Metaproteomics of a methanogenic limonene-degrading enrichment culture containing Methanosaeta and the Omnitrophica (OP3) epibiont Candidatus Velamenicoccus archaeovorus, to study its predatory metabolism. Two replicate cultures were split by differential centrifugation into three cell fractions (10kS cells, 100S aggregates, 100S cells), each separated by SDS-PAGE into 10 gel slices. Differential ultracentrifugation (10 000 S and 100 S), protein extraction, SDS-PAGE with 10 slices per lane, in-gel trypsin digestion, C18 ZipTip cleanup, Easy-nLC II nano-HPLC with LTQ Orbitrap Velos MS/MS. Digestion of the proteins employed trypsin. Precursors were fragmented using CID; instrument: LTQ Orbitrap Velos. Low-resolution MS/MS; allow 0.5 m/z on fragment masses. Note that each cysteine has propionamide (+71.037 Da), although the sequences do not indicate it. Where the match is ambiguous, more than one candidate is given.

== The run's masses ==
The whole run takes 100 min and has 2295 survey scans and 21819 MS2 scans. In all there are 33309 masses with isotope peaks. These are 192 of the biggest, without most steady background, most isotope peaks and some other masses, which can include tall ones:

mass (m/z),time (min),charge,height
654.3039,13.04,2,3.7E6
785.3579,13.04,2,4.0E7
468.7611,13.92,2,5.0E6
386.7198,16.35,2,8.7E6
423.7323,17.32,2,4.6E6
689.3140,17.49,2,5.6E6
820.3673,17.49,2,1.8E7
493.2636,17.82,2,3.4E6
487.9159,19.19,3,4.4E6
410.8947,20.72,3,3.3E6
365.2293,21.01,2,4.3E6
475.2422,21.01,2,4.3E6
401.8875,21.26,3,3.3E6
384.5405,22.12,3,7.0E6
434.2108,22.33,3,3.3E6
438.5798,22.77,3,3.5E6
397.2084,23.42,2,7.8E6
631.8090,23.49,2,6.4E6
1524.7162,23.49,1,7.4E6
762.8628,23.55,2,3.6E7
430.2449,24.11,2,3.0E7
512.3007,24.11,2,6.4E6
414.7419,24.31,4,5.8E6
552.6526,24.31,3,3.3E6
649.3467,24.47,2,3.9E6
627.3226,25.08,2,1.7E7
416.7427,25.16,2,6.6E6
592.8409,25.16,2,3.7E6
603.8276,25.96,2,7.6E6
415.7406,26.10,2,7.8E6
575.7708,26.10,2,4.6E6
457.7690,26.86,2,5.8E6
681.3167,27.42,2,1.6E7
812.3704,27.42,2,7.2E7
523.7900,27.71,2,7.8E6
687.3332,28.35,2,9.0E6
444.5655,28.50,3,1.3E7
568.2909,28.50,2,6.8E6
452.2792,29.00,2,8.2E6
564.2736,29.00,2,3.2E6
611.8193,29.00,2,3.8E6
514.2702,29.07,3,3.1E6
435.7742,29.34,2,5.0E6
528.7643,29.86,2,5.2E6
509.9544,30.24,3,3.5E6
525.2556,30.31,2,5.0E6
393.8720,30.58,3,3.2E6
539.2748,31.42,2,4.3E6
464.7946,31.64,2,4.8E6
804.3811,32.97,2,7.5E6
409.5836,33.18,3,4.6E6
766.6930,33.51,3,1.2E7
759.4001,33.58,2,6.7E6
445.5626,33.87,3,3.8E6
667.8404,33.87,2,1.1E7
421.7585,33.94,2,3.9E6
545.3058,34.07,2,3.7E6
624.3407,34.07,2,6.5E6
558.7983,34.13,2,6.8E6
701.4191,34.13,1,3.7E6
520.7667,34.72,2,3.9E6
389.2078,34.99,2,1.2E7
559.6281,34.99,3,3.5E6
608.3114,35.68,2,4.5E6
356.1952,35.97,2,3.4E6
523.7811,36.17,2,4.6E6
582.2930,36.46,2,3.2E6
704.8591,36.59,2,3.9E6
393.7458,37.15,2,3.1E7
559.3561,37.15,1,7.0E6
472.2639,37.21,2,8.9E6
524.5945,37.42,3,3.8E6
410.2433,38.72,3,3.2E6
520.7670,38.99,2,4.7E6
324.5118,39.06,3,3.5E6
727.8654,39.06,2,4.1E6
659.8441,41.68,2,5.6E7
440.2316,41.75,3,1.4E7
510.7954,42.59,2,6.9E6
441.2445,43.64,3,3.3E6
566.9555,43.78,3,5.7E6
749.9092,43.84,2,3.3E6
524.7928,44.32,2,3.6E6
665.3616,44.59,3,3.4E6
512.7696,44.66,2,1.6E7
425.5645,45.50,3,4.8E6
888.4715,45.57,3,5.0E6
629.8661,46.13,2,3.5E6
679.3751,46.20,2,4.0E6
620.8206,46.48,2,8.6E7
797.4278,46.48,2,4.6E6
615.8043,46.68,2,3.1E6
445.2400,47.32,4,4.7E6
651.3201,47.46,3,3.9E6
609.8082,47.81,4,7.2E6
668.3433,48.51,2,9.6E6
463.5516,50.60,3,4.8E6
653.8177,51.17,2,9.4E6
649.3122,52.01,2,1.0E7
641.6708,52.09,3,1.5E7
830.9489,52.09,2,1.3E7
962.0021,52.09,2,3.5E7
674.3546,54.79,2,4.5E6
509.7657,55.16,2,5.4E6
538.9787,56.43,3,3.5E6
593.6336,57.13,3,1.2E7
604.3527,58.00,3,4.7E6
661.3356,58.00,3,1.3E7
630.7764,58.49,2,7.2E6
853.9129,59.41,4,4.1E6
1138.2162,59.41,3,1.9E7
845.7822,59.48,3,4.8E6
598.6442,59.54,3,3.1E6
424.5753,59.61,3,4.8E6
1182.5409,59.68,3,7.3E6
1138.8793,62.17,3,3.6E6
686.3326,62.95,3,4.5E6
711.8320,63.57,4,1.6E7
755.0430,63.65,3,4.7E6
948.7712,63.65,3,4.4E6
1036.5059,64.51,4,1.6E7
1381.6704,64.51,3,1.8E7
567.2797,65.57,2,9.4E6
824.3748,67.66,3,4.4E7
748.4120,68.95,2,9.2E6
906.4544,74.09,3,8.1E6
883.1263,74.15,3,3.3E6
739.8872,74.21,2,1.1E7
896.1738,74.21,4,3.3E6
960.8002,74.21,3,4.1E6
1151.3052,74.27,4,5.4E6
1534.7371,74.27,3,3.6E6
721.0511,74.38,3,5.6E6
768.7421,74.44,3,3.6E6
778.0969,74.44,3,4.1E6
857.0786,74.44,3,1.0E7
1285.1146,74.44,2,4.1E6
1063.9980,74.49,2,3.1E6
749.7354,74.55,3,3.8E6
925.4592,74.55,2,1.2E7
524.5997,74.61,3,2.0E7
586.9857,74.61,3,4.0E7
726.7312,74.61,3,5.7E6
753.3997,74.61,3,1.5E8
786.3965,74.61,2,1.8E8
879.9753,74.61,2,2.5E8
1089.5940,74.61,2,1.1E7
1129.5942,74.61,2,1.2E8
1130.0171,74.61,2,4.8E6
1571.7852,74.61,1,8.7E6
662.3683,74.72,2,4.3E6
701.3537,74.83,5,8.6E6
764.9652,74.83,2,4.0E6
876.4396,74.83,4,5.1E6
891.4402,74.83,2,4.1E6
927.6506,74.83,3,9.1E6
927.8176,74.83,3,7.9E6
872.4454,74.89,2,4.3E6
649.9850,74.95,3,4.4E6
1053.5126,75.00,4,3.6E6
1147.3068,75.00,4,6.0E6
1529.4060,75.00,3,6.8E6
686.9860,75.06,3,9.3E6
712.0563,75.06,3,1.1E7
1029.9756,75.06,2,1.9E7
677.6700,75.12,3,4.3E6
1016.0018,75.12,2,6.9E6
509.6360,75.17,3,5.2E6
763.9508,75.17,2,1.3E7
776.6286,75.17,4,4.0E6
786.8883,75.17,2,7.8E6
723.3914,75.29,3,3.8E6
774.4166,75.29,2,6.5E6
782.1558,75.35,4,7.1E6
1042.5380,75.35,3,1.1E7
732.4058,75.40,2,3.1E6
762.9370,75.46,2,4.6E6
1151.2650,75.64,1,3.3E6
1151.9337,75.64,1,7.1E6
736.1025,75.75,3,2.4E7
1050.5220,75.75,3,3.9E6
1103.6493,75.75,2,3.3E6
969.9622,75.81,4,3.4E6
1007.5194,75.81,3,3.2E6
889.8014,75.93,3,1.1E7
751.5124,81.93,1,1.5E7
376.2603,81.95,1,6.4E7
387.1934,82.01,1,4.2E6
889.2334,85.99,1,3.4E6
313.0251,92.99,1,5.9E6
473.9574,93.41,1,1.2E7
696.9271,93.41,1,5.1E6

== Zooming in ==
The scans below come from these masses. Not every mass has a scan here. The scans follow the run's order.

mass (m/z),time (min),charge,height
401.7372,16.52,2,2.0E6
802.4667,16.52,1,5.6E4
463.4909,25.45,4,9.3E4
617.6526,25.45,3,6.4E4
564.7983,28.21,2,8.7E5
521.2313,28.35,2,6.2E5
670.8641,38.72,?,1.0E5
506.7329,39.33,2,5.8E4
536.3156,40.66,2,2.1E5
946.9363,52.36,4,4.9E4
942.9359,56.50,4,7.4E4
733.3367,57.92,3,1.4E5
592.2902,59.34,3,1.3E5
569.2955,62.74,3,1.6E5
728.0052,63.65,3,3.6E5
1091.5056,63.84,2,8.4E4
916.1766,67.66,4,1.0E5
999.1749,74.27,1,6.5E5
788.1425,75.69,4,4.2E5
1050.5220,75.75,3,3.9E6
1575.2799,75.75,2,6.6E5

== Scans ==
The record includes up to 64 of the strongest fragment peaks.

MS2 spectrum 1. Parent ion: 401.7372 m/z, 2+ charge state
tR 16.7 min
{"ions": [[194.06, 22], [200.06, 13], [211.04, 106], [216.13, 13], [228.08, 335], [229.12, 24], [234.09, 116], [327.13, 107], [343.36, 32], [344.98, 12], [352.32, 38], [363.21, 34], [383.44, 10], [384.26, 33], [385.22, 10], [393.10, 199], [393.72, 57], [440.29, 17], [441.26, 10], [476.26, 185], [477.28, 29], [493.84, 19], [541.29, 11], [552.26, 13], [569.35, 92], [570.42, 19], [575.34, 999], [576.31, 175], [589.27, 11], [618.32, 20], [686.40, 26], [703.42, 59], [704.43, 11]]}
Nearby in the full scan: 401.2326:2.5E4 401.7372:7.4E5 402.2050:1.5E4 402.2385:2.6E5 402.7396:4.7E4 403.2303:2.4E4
Peaks accounted for: 234.09 -> y2 +SK; 363.21 -> y3 +E; 476.26 -> y4 +L; 575.34 -> y5 +V; 703.42 -> y6 +Q; 352.32 -> y6(2+); 228.08 -> b2 +VQ; 327.13 -> b3 +V; 440.29 -> b4 +L; 569.35 -> b5 +E; 686.40 -> y6-17; 343.36 -> y6-18(2+); 211.04 -> b2-17; 477.28 -> y4 isotope; 570.42 -> b5 isotope; 576.31 -> y5 isotope; 704.43 -> y6 isotope
Leading candidate: VQVLESK - confident

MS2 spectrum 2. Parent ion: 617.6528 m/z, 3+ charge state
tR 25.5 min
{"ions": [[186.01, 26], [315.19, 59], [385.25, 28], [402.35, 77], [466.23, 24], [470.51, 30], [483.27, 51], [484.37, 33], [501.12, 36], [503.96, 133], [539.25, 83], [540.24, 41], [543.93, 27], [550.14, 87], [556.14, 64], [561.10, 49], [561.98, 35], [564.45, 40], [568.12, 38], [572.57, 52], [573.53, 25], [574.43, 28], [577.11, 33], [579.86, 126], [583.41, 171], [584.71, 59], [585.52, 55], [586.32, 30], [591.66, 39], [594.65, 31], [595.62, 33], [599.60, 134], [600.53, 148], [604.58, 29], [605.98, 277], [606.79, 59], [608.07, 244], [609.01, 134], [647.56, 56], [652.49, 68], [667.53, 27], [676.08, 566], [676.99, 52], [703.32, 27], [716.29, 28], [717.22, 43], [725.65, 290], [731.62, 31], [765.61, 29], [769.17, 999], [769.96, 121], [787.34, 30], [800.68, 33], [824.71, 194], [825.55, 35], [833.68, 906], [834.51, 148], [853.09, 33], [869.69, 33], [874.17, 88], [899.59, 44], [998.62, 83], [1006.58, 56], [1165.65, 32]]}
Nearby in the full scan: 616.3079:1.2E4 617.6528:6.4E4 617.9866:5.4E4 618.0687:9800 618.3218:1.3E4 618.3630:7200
Peaks accounted for: 539.25 -> y5; 652.49 -> y6 +I; 470.51 -> y8(2+) +CI; 1165.65 -> y10 +PE; 583.41 -> y10(2+); 647.56 -> y11(2+) +K; 676.08 -> y12(2+) +G; 769.17 -> y14(2+) +SV; 833.68 -> y15(2+) +E; 579.86 -> y16(3+) +A; 315.19 -> b3 +NAE; 543.93 -> b10(2+); 600.53 -> b11(2+) +I; 853.09 -> b16(2+); 824.71 -> y15-18(2+); 483.27 -> b5-18; 725.65 -> y13(2+) or b13(2+)
Leading candidate: NAESVGKPECIIHPASK - confident

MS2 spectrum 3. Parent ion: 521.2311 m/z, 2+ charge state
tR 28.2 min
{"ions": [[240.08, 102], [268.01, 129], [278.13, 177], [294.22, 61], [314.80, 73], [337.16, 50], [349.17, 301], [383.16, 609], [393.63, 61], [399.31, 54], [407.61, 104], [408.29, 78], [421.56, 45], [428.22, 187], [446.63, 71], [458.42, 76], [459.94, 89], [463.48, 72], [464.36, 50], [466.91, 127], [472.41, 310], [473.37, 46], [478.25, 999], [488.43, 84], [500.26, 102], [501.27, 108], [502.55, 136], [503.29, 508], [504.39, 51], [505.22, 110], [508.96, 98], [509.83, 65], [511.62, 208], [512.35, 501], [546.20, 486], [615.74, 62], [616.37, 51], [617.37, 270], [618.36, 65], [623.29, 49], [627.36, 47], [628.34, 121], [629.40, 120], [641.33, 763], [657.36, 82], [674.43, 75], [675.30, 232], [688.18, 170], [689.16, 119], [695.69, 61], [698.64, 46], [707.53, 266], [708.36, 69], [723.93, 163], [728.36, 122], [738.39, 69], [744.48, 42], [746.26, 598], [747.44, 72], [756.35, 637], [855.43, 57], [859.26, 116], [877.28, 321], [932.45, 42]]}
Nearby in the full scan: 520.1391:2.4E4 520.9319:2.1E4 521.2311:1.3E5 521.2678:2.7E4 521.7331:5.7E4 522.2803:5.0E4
Peaks accounted for: 278.13 -> y2 +MK; 349.17 -> y3 +A; 478.25 -> y4 +E; 240.08 -> y4(2+); 641.33 -> y5 +Y; 756.35 -> y6 +D; 855.43 -> y7 +V; 428.22 -> y7(2+); 623.29 -> y5-18; 738.39 -> y6-18; 383.16 -> b4-18; 546.20 -> b5-18; 675.30 -> b6-18; 746.26 -> b7-18; 877.28 -> b8-18; 512.35 -> p-18(2+); 747.44 -> b7-18 isotope
Leading candidate: EGVDYEAMK - confident

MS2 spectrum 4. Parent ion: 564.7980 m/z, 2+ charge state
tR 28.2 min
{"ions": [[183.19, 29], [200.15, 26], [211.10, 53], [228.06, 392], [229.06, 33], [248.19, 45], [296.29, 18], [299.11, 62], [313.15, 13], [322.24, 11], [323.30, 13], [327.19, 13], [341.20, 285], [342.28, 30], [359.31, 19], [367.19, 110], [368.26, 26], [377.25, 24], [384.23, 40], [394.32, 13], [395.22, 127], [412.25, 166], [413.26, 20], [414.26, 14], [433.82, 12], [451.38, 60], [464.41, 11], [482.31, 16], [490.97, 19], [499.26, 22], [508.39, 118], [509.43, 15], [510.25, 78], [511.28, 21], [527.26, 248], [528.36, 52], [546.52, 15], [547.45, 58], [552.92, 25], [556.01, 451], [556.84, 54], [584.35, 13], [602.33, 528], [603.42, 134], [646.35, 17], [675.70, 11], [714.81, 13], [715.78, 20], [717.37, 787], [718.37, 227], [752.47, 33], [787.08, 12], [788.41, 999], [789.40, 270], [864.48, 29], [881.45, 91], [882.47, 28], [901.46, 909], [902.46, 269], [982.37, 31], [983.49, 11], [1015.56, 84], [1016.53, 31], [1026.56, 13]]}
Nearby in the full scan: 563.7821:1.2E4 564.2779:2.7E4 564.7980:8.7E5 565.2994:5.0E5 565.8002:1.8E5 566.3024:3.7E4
Peaks accounted for: 248.19 -> y2 +TK; 377.25 -> y3 +E; 602.33 -> y5 +PQ; 717.37 -> y6 +D; 788.41 -> y7 +A; 901.46 -> y8 +L; 451.38 -> y8(2+); 1015.56 -> y9 +N; 508.39 -> y9(2+); 228.06 -> b2 +IN; 341.20 -> b3 +L; 412.25 -> b4 +A; 527.26 -> b5 +D; 752.47 -> b7 +PQ; 881.45 -> b8 +E; 982.37 -> b9 +T; 211.10 -> b2-17; 395.22 -> b4-17; 510.25 -> b5-17; 864.48 -> b8-17; 200.15 -> a2; 384.23 -> a4; 556.01 -> p-18(2+); 413.26 -> b4 isotope; 511.28 -> b5-17 isotope; 528.36 -> b5 isotope; 603.42 -> y5 isotope; 718.37 -> y6 isotope; 789.40 -> y7 isotope; 882.47 -> b8 isotope; 902.46 -> y8 isotope; 983.49 -> b9 isotope; 1016.53 -> y9 isotope
Leading candidate: INLADPQETK - confident

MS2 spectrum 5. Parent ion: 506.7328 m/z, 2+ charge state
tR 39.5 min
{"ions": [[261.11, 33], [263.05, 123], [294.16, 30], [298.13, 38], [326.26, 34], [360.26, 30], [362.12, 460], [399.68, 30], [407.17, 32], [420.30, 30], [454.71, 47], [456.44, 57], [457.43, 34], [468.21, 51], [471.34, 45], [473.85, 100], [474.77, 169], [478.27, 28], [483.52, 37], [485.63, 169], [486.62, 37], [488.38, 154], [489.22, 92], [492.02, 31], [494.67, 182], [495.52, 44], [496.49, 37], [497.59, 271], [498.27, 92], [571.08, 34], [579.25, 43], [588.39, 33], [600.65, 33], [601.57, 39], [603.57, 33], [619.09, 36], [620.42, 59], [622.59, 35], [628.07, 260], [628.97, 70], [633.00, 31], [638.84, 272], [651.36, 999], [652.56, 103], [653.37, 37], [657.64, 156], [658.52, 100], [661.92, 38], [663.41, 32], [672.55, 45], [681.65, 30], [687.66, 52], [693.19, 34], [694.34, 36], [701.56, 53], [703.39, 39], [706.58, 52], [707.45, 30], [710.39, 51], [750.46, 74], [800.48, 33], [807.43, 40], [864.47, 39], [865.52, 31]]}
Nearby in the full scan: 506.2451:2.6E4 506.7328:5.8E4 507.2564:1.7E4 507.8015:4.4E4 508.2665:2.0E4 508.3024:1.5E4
Peaks accounted for: 651.36 -> y5; 750.46 -> y6 +V; 263.05 -> b2 +M(+15.99)D; 362.12 -> b3 +V; 497.59 -> p-18(2+); 652.56 -> y5 isotope
Leading candidate: M(+15.99)DVPTFMR - probable

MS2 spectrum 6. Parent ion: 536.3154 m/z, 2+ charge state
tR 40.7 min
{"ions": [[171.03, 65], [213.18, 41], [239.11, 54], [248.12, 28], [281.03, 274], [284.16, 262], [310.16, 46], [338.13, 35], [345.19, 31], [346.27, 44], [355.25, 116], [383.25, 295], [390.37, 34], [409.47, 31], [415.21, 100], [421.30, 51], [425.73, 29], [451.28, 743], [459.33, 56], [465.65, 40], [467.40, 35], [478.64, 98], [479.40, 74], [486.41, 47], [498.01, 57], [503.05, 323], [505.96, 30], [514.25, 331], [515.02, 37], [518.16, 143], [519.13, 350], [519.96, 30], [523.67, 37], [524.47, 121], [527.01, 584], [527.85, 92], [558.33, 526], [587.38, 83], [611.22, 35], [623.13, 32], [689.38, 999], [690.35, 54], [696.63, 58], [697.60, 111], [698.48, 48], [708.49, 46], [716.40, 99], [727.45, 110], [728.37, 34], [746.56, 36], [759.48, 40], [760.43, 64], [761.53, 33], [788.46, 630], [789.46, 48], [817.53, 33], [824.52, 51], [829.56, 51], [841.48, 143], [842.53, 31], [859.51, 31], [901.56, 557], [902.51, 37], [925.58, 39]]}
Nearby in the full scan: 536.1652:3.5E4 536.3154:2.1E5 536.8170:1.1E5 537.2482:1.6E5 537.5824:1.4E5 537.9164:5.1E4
Peaks accounted for: -
Leading candidate: no peptide assigned

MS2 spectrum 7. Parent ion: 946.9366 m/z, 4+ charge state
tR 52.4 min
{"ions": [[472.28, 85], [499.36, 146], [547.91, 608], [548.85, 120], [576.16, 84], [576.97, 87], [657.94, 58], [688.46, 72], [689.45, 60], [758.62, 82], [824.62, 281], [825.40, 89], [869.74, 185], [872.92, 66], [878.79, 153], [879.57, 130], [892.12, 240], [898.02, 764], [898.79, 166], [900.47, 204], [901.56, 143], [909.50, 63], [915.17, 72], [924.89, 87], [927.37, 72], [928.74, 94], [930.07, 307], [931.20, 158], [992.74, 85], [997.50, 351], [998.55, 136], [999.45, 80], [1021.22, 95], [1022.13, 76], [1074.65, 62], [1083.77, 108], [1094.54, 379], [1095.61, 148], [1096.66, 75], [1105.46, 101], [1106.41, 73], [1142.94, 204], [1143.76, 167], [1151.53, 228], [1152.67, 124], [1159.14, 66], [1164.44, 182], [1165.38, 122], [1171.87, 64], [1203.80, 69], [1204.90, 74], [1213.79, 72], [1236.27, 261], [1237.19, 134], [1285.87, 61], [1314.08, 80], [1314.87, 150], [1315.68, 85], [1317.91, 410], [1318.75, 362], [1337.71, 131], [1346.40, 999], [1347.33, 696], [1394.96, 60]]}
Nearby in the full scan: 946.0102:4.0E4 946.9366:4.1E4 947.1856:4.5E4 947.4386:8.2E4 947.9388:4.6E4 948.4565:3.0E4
Peaks accounted for: 472.28 -> y4; 900.47 -> y8; 997.50 -> y9 +P; 499.36 -> y9(2+); 1094.54 -> y10 +P; 547.91 -> y10(2+); 1151.53 -> y11 +G; 657.94 -> y12(2+) +Y; 872.92 -> y16(2+); 1213.79 -> y23(2+); 1285.87 -> y25(2+) +SG; 1314.08 -> y26(2+) +G; 1083.77 -> y31(3+); 1164.44 -> y33(3+) +EL; 758.62 -> b13(2+); 928.74 -> b17(2+); 992.74 -> b18(2+) +Q; 1021.22 -> b19(2+) +G; 1236.27 -> b23(2+); 1317.91 -> b24(2+) +Y; 1346.40 -> b25(2+) +G; 898.02 -> b25(3+); 930.07 -> b26(3+) +P; 1105.46 -> b31(3+); 824.62 -> y15(2+) or b23(3+); 1142.94 -> b21(2+) or b32(3+); 998.55 -> y9 isotope; 1095.61 -> y10 isotope; 1152.67 -> y11 isotope
Leading candidate: FM(+15.99)ELLEEIHGSGRPGEGQGPM(+15.99)GEYGPPPSEDLPSR - confident

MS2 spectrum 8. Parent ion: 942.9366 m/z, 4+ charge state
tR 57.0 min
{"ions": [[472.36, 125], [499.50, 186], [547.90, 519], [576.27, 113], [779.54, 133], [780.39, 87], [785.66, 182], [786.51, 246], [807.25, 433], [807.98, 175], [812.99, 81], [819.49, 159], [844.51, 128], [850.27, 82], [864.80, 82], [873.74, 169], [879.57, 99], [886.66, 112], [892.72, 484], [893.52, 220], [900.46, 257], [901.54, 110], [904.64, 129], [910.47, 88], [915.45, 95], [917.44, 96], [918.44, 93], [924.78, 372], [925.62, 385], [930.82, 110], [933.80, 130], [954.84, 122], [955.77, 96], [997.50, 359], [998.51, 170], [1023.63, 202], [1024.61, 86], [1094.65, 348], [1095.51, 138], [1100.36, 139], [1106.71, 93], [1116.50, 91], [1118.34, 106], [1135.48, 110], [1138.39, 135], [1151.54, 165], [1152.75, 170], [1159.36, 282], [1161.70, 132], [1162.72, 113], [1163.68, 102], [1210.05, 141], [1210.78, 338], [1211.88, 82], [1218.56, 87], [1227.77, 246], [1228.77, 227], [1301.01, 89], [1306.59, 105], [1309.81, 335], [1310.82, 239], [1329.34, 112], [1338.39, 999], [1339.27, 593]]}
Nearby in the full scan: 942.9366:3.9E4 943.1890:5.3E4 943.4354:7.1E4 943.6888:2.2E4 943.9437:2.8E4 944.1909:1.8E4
Against scan 7, the neutral mass is about 16.00 Da lighter. The peaks in common include that scan's y4, y8, y9, y9(2+), y10, y10(2+) and y11. Shifted by that mass, divided by the ion's charge: that scan's b24(2+) to 1309.81, b25(2+) to 1338.39, b25(3+) to 892.72, b26(3+) to 924.78.
Peaks accounted for: 472.36 -> y4; 900.46 -> y8; 997.50 -> y9 +P; 499.50 -> y9(2+); 1094.65 -> y10 +P; 547.90 -> y10(2+); 1151.54 -> y11 +G; 1306.59 -> y26(2+); 779.54 -> b6; 807.25 -> b14(2+); 1309.81 -> b24(2+); 1338.39 -> b25(2+) +G; 892.72 -> b25(3+); 924.78 -> b26(3+) +P; 780.39 -> b6 isotope; 901.54 -> y8 isotope; 998.51 -> y9 isotope; 1095.51 -> y10 isotope
Leading candidate: FM(+15.99)ELLEEIHGSGRPGEGQGPMGEYGPPPSEDLPSR - likely; FMELLEEIHGSGRPGEGQGPM(+15.99)GEYGPPPSEDLPSR - unlikely
The fragments leave the site open.

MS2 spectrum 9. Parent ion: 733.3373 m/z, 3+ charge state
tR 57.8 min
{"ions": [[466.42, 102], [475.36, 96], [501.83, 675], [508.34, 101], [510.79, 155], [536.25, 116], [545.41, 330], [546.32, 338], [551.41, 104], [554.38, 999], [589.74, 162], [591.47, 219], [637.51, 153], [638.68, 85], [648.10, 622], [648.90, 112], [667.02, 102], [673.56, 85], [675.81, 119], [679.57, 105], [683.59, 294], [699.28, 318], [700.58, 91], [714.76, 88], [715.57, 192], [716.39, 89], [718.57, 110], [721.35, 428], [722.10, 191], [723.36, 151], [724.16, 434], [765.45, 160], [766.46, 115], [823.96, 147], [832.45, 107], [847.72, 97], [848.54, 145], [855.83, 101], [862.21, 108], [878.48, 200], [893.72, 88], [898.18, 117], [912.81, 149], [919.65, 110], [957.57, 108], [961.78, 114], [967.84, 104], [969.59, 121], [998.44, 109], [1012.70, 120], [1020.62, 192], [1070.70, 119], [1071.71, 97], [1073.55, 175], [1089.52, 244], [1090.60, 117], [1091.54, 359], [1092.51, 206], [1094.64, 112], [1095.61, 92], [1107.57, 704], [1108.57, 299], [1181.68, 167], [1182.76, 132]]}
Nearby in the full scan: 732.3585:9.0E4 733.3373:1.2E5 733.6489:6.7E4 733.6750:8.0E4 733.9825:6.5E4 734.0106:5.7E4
Peaks accounted for: 551.41 -> y4; 679.57 -> y5 +Q; 1107.57 -> y9; 554.38 -> y9(2+); 591.47 -> b5; 848.54 -> b7 +AW; 1020.62 -> b9 +TA; 510.79 -> b9(2+); 1091.54 -> b10 +A; 546.32 -> b10(2+); 898.18 -> b16(2+); 1012.70 -> b18(2+) +QT; 501.83 -> b9-18(2+); 1092.51 -> b10 isotope; 1108.57 -> y9 isotope
Leading candidate: VM(+15.99)GWTAWTAAPEDSQFQTR - probable

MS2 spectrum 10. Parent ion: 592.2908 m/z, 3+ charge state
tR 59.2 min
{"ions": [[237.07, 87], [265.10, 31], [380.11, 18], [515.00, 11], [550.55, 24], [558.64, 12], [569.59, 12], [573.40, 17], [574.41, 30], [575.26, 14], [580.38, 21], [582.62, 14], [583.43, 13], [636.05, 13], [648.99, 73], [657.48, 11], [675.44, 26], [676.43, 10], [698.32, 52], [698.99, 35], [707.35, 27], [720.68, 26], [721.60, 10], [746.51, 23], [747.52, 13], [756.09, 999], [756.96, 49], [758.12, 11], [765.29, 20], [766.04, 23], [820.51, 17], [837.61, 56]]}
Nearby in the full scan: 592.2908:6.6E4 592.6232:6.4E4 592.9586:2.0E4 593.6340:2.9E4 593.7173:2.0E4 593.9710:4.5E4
Peaks accounted for: -
Leading candidate: unknown

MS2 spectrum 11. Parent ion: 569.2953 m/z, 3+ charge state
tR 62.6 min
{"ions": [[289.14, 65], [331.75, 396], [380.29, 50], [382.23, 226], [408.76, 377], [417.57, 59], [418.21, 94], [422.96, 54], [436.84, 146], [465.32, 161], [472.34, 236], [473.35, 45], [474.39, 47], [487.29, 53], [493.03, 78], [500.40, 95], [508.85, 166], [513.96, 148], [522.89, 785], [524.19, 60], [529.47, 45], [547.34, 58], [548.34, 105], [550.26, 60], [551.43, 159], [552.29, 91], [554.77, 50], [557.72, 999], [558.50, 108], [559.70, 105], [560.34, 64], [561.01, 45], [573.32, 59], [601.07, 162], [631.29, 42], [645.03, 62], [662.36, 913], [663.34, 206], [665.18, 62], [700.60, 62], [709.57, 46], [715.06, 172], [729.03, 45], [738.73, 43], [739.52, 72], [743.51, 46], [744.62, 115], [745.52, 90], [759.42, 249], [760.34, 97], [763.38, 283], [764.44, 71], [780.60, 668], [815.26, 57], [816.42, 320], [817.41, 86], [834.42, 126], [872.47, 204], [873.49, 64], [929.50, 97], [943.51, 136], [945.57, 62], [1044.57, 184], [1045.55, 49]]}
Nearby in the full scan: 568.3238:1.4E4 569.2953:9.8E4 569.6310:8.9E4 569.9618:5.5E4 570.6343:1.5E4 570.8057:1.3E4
Peaks accounted for: 289.14 -> y3 +GGR; 418.21 -> y4 +E; 662.36 -> y6 +PF; 331.75 -> y6(2+); 763.38 -> y7 +T; 382.23 -> y7(2+); 834.42 -> y8 +A; 573.32 -> b5; 759.42 -> b6 +W; 380.29 -> b6(2+); 872.47 -> b7 +L; 436.84 -> b7(2+); 943.51 -> b8 +A; 472.34 -> b8(2+); 1044.57 -> b9 +T; 522.89 -> b9(2+); 645.03 -> b11(2+) +PF; 709.57 -> b12(2+) +E; 547.34 -> y5-18; 548.34 -> y5-17; 408.76 -> y8-18(2+); 929.50 -> y9-18; 465.32 -> y9-18(2+); 715.06 -> y13-18(2+); 780.60 -> y14-18(2+); 513.96 -> b9-18(2+); 663.34 -> y6 isotope; 760.34 -> b6 isotope; 764.44 -> y7 isotope; 873.49 -> b7 isotope; 1045.55 -> b9 isotope
Leading candidate: KMVDVWLATPFEGGR - confident

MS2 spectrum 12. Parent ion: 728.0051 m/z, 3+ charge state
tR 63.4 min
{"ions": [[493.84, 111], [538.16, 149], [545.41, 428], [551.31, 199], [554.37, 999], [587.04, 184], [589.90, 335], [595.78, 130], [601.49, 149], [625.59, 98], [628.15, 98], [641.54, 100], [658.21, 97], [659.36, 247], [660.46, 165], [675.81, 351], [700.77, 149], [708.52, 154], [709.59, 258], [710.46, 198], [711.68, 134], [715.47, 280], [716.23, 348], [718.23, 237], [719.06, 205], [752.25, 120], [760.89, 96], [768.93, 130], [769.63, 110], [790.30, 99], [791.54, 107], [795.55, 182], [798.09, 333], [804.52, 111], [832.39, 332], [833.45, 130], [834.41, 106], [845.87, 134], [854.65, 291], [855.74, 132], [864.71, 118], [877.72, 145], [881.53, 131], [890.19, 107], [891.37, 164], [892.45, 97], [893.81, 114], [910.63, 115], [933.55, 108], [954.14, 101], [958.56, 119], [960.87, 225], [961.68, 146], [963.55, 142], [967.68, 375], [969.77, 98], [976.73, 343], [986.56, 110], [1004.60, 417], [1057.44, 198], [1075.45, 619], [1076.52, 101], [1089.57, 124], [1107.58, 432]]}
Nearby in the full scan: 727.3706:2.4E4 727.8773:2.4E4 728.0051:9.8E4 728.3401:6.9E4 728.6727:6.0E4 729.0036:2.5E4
Relative to scan 9, this peptide measures about 16.00 Da lighter. The peaks in common include scan 9's y4, y9 and y9(2+). Moved by the same mass, divided by the ion's charge: scan 9's b7 to 832.39, b10 to 1075.45, b16(2+) to 890.19.
Peaks accounted for: 551.31 -> y4; 881.53 -> y7 +DSQ; 1107.58 -> y9 +PE; 554.37 -> y9(2+); 589.90 -> y10(2+) +A; 625.59 -> y11(2+) +A; 675.81 -> y12(2+) +T; 768.93 -> y13(2+) +W; 804.52 -> y14(2+) +A; 976.73 -> y17(2+) +GWT; 832.39 -> b7; 933.55 -> b8 +T; 1075.45 -> b10 +AA; 587.04 -> b11(2+) +P; 752.25 -> b14(2+) +EDS; 890.19 -> b16(2+) +QF; 954.14 -> b17(2+) +Q; 1004.60 -> b18(2+) or b9; 833.45 -> b7 isotope; 1076.52 -> b10 isotope
Leading candidate: VMGWTAWTAAPEDSQFQTR - confident

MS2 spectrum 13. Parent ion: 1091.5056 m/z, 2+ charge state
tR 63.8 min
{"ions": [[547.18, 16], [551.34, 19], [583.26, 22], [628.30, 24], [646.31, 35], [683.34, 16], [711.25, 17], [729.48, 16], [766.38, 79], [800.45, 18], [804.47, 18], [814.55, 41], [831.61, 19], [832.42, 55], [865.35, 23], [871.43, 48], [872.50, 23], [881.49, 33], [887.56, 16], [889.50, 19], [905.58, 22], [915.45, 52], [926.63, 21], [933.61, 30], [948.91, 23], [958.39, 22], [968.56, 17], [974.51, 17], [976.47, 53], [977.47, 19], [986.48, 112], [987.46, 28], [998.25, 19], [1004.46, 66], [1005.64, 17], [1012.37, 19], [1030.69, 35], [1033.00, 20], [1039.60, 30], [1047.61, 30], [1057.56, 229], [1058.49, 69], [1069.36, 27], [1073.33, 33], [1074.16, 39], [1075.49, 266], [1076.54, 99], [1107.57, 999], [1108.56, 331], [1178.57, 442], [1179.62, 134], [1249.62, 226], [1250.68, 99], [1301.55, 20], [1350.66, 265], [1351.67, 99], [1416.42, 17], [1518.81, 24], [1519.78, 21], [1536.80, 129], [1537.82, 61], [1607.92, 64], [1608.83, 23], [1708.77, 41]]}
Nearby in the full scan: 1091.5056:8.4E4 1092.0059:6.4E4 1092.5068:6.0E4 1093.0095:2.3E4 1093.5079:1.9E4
The same neutral mass as scan 12, in a different charge state and at about the same time. Shared peaks include that scan's b7, b10, y4, y7 and y9.
Peaks accounted for: 551.34 -> y4; 766.38 -> y6 +SQ; 881.49 -> y7 +D; 1107.57 -> y9 +PE; 1178.57 -> y10 +A; 1249.62 -> y11 +A; 1350.66 -> y12 +T; 1536.80 -> y13 +W; 1607.92 -> y14 +A; 1708.77 -> y15 +T; 646.31 -> b6; 832.42 -> b7 +W; 1004.46 -> b9 +TA; 1075.49 -> b10 +A; 1301.55 -> b12 +PE; 1518.81 -> y13-18; 1033.00 -> y18-18(2+); 628.30 -> b6-18; 915.45 -> b8-18; 986.48 -> b9-18; 1057.56 -> b10-18; 905.58 -> a8; 1047.61 -> a10; 987.46 -> b9-18 isotope; 1005.64 -> b9 isotope; 1058.49 -> b10-18 isotope; 1076.54 -> b10 isotope; 1108.56 -> y9 isotope; 1179.62 -> y10 isotope; 1250.68 -> y11 isotope; 1351.67 -> y12 isotope; 1537.82 -> y13 isotope; 1608.83 -> y14 isotope
Leading candidate: VMGWTAWTAAPEDSQFQTR - confident

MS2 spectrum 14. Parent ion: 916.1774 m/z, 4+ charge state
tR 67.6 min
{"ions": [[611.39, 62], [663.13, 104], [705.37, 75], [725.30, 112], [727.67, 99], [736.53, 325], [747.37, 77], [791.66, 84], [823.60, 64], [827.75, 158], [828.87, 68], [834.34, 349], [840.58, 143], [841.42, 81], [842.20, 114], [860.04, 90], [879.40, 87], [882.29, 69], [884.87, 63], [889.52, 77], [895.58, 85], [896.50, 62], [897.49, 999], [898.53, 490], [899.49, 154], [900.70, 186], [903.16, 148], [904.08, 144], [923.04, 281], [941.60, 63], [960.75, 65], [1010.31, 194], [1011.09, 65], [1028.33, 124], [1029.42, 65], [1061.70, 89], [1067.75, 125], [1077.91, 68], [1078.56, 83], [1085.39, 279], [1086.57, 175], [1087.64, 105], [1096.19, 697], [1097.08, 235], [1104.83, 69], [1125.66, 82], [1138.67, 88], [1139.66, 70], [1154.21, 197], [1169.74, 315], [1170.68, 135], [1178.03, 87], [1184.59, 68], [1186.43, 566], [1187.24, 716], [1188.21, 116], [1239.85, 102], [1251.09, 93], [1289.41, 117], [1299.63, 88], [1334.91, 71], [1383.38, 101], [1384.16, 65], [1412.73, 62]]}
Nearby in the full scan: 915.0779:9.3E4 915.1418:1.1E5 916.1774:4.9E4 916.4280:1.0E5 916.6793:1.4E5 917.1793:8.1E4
Peaks accounted for: 611.39 -> y5; 725.30 -> y6 +N; 840.58 -> y7 +D; 1028.33 -> y9 +ST; 1085.39 -> y10 +G; 1184.59 -> y11 +V; 1299.63 -> y12 +D; 1412.73 -> y13 +I; 884.87 -> y16(2+) +DLK; 1067.75 -> y19(2+) +DYS; 1096.19 -> y20(2+) +G; 1169.74 -> y21(2+) +M(+15.99); 842.20 -> y22(3+) +W; 1334.91 -> y24(2+) +SG; 1383.38 -> y25(2+) +P; 897.49 -> b8; 1138.67 -> b11 +PSG; 663.13 -> b12(2+) +W; 736.53 -> b13(2+) +M(+15.99); 1061.70 -> b19(2+); 1125.66 -> b20(2+) +K; 1239.85 -> b22(2+) +ID; 1289.41 -> b23(2+) +V; 860.04 -> b23(3+); 879.40 -> b8-18; 1010.31 -> y18(2+) or y9-18; 841.42 -> y7 isotope; 898.53 -> b8 isotope; 1029.42 -> y9 isotope; 1086.57 -> y10 isotope; 1139.66 -> b11 isotope
Leading candidate: GSIQNHFIPSGWM(+15.99)GDYSDLKIDVGSTDNPYFGK - confident

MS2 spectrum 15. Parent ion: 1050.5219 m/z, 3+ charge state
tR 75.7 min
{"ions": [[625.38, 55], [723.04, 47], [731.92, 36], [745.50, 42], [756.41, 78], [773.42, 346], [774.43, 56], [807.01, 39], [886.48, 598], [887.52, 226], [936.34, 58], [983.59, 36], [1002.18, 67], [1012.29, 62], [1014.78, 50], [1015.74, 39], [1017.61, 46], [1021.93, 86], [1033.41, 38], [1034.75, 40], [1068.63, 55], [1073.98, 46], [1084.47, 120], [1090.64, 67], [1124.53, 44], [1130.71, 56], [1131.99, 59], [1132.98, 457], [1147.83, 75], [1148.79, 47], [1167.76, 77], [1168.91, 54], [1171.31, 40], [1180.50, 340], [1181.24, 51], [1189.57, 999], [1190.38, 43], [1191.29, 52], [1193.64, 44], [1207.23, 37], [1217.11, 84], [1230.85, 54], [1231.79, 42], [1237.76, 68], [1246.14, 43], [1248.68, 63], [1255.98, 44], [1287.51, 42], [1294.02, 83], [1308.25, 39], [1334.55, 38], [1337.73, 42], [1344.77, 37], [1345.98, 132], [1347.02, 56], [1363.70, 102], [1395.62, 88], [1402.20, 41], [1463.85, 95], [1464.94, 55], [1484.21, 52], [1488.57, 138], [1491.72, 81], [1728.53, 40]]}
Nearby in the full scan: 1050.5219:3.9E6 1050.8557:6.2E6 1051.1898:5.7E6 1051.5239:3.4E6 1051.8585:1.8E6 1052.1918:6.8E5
Peaks accounted for: 886.48 -> y8; 1090.64 -> y10 +GF; 1248.68 -> y12 +TG; 1363.70 -> y13 +D; 731.92 -> y14(2+) +V; 1084.47 -> y20(2+); 1189.57 -> y22(2+) +PL; 1345.98 -> y25(2+) +SNI; 773.42 -> b7; 983.59 -> b9 +PL; 1167.76 -> b11 +AL; 1395.62 -> b13 +DL; 1002.18 -> b18(2+); 1132.98 -> b21(2+) +GGF; 1488.57 -> b28(2+); 756.41 -> b7-17; 1021.93 -> b19-18(2+) or b19-17(2+); 1294.02 -> y24-18(2+) or y24-17(2+); 774.43 -> b7 isotope; 887.52 -> y8 isotope; 1168.91 -> b11 isotope
Leading candidate: TDIESNIPLALDLYEVDTGGFPASLDDLR - probable

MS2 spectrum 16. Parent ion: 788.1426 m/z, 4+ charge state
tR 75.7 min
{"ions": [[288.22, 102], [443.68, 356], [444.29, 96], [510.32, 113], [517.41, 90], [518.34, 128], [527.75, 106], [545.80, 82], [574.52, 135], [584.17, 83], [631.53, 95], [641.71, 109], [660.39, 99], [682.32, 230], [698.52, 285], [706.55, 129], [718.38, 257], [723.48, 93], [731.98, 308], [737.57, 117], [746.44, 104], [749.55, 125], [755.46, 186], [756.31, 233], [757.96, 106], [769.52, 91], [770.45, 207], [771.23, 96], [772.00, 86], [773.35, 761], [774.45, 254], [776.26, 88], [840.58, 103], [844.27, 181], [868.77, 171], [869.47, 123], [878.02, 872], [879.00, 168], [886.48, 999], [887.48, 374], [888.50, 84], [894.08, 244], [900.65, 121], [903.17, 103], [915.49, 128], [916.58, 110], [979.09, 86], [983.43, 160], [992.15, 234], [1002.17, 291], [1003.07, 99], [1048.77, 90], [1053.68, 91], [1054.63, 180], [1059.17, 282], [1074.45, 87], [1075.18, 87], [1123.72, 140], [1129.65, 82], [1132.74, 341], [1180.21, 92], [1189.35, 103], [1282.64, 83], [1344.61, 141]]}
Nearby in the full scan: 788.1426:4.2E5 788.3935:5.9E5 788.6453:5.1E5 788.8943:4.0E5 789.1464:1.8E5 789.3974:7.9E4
The same neutral mass as scan 15, in a different charge state and at about the same time. Shared peaks include that scan's b7, b18(2+), b21(2+), y8, y14(2+) and y22(2+).
Peaks accounted for: 288.22 -> y2 +LR; 518.34 -> y4 +DD; 718.38 -> y6 +SL; 886.48 -> y8 +PA; 443.68 -> y8(2+); 517.41 -> y9(2+) +F; 545.80 -> y10(2+) +G; 574.52 -> y11(2+) +G; 682.32 -> y13(2+) +DT; 731.98 -> y14(2+) +V; 878.02 -> y16(2+) +YE; 992.15 -> y18(2+) +DL; 1048.77 -> y19(2+) +L; 1189.35 -> y22(2+) +PLA; 660.39 -> b6; 773.35 -> b7 +I; 1054.63 -> b10 +PLA; 1282.64 -> b12 +LD; 894.08 -> b16(2+); 1002.17 -> b18(2+) +DT; 1059.17 -> b20(2+) +GG; 1132.74 -> b21(2+) +F; 756.31 -> b7-17; 1123.72 -> b21-18(2+); 774.45 -> b7 isotope; 887.48 -> y8 isotope
Leading candidate: TDIESNIPLALDLYEVDTGGFPASLDDLR - confident

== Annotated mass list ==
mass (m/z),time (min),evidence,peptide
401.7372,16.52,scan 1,VQVLESK
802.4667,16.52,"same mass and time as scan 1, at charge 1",VQVLESK
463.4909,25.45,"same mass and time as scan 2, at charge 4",NAESVGKPECIIHPASK
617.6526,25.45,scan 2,NAESVGKPECIIHPASK
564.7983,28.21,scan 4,INLADPQETK
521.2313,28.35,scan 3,EGVDYEAMK
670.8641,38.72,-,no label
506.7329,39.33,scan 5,M(+15.99)DVPTFMR
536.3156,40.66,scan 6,no label
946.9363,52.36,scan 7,FM(+15.99)ELLEEIHGSGRPGEGQGPM(+15.99)GEYGPPPSEDLPSR
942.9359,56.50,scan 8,FM(+15.99)ELLEEIHGSGRPGEGQGPMGEYGPPPSEDLPSR (site uncertain)
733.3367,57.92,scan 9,VM(+15.99)GWTAWTAAPEDSQFQTR
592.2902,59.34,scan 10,no label
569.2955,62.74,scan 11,KMVDVWLATPFEGGR
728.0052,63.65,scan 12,VMGWTAWTAAPEDSQFQTR
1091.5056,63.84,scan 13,VMGWTAWTAAPEDSQFQTR
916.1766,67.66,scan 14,GSIQNHFIPSGWM(+15.99)GDYSDLKIDVGSTDNPYFGK
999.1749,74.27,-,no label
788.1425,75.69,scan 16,TDIESNIPLALDLYEVDTGGFPASLDDLR
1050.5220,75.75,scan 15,TDIESNIPLALDLYEVDTGGFPASLDDLR
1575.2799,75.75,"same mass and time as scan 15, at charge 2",TDIESNIPLALDLYEVDTGGFPASLDDLR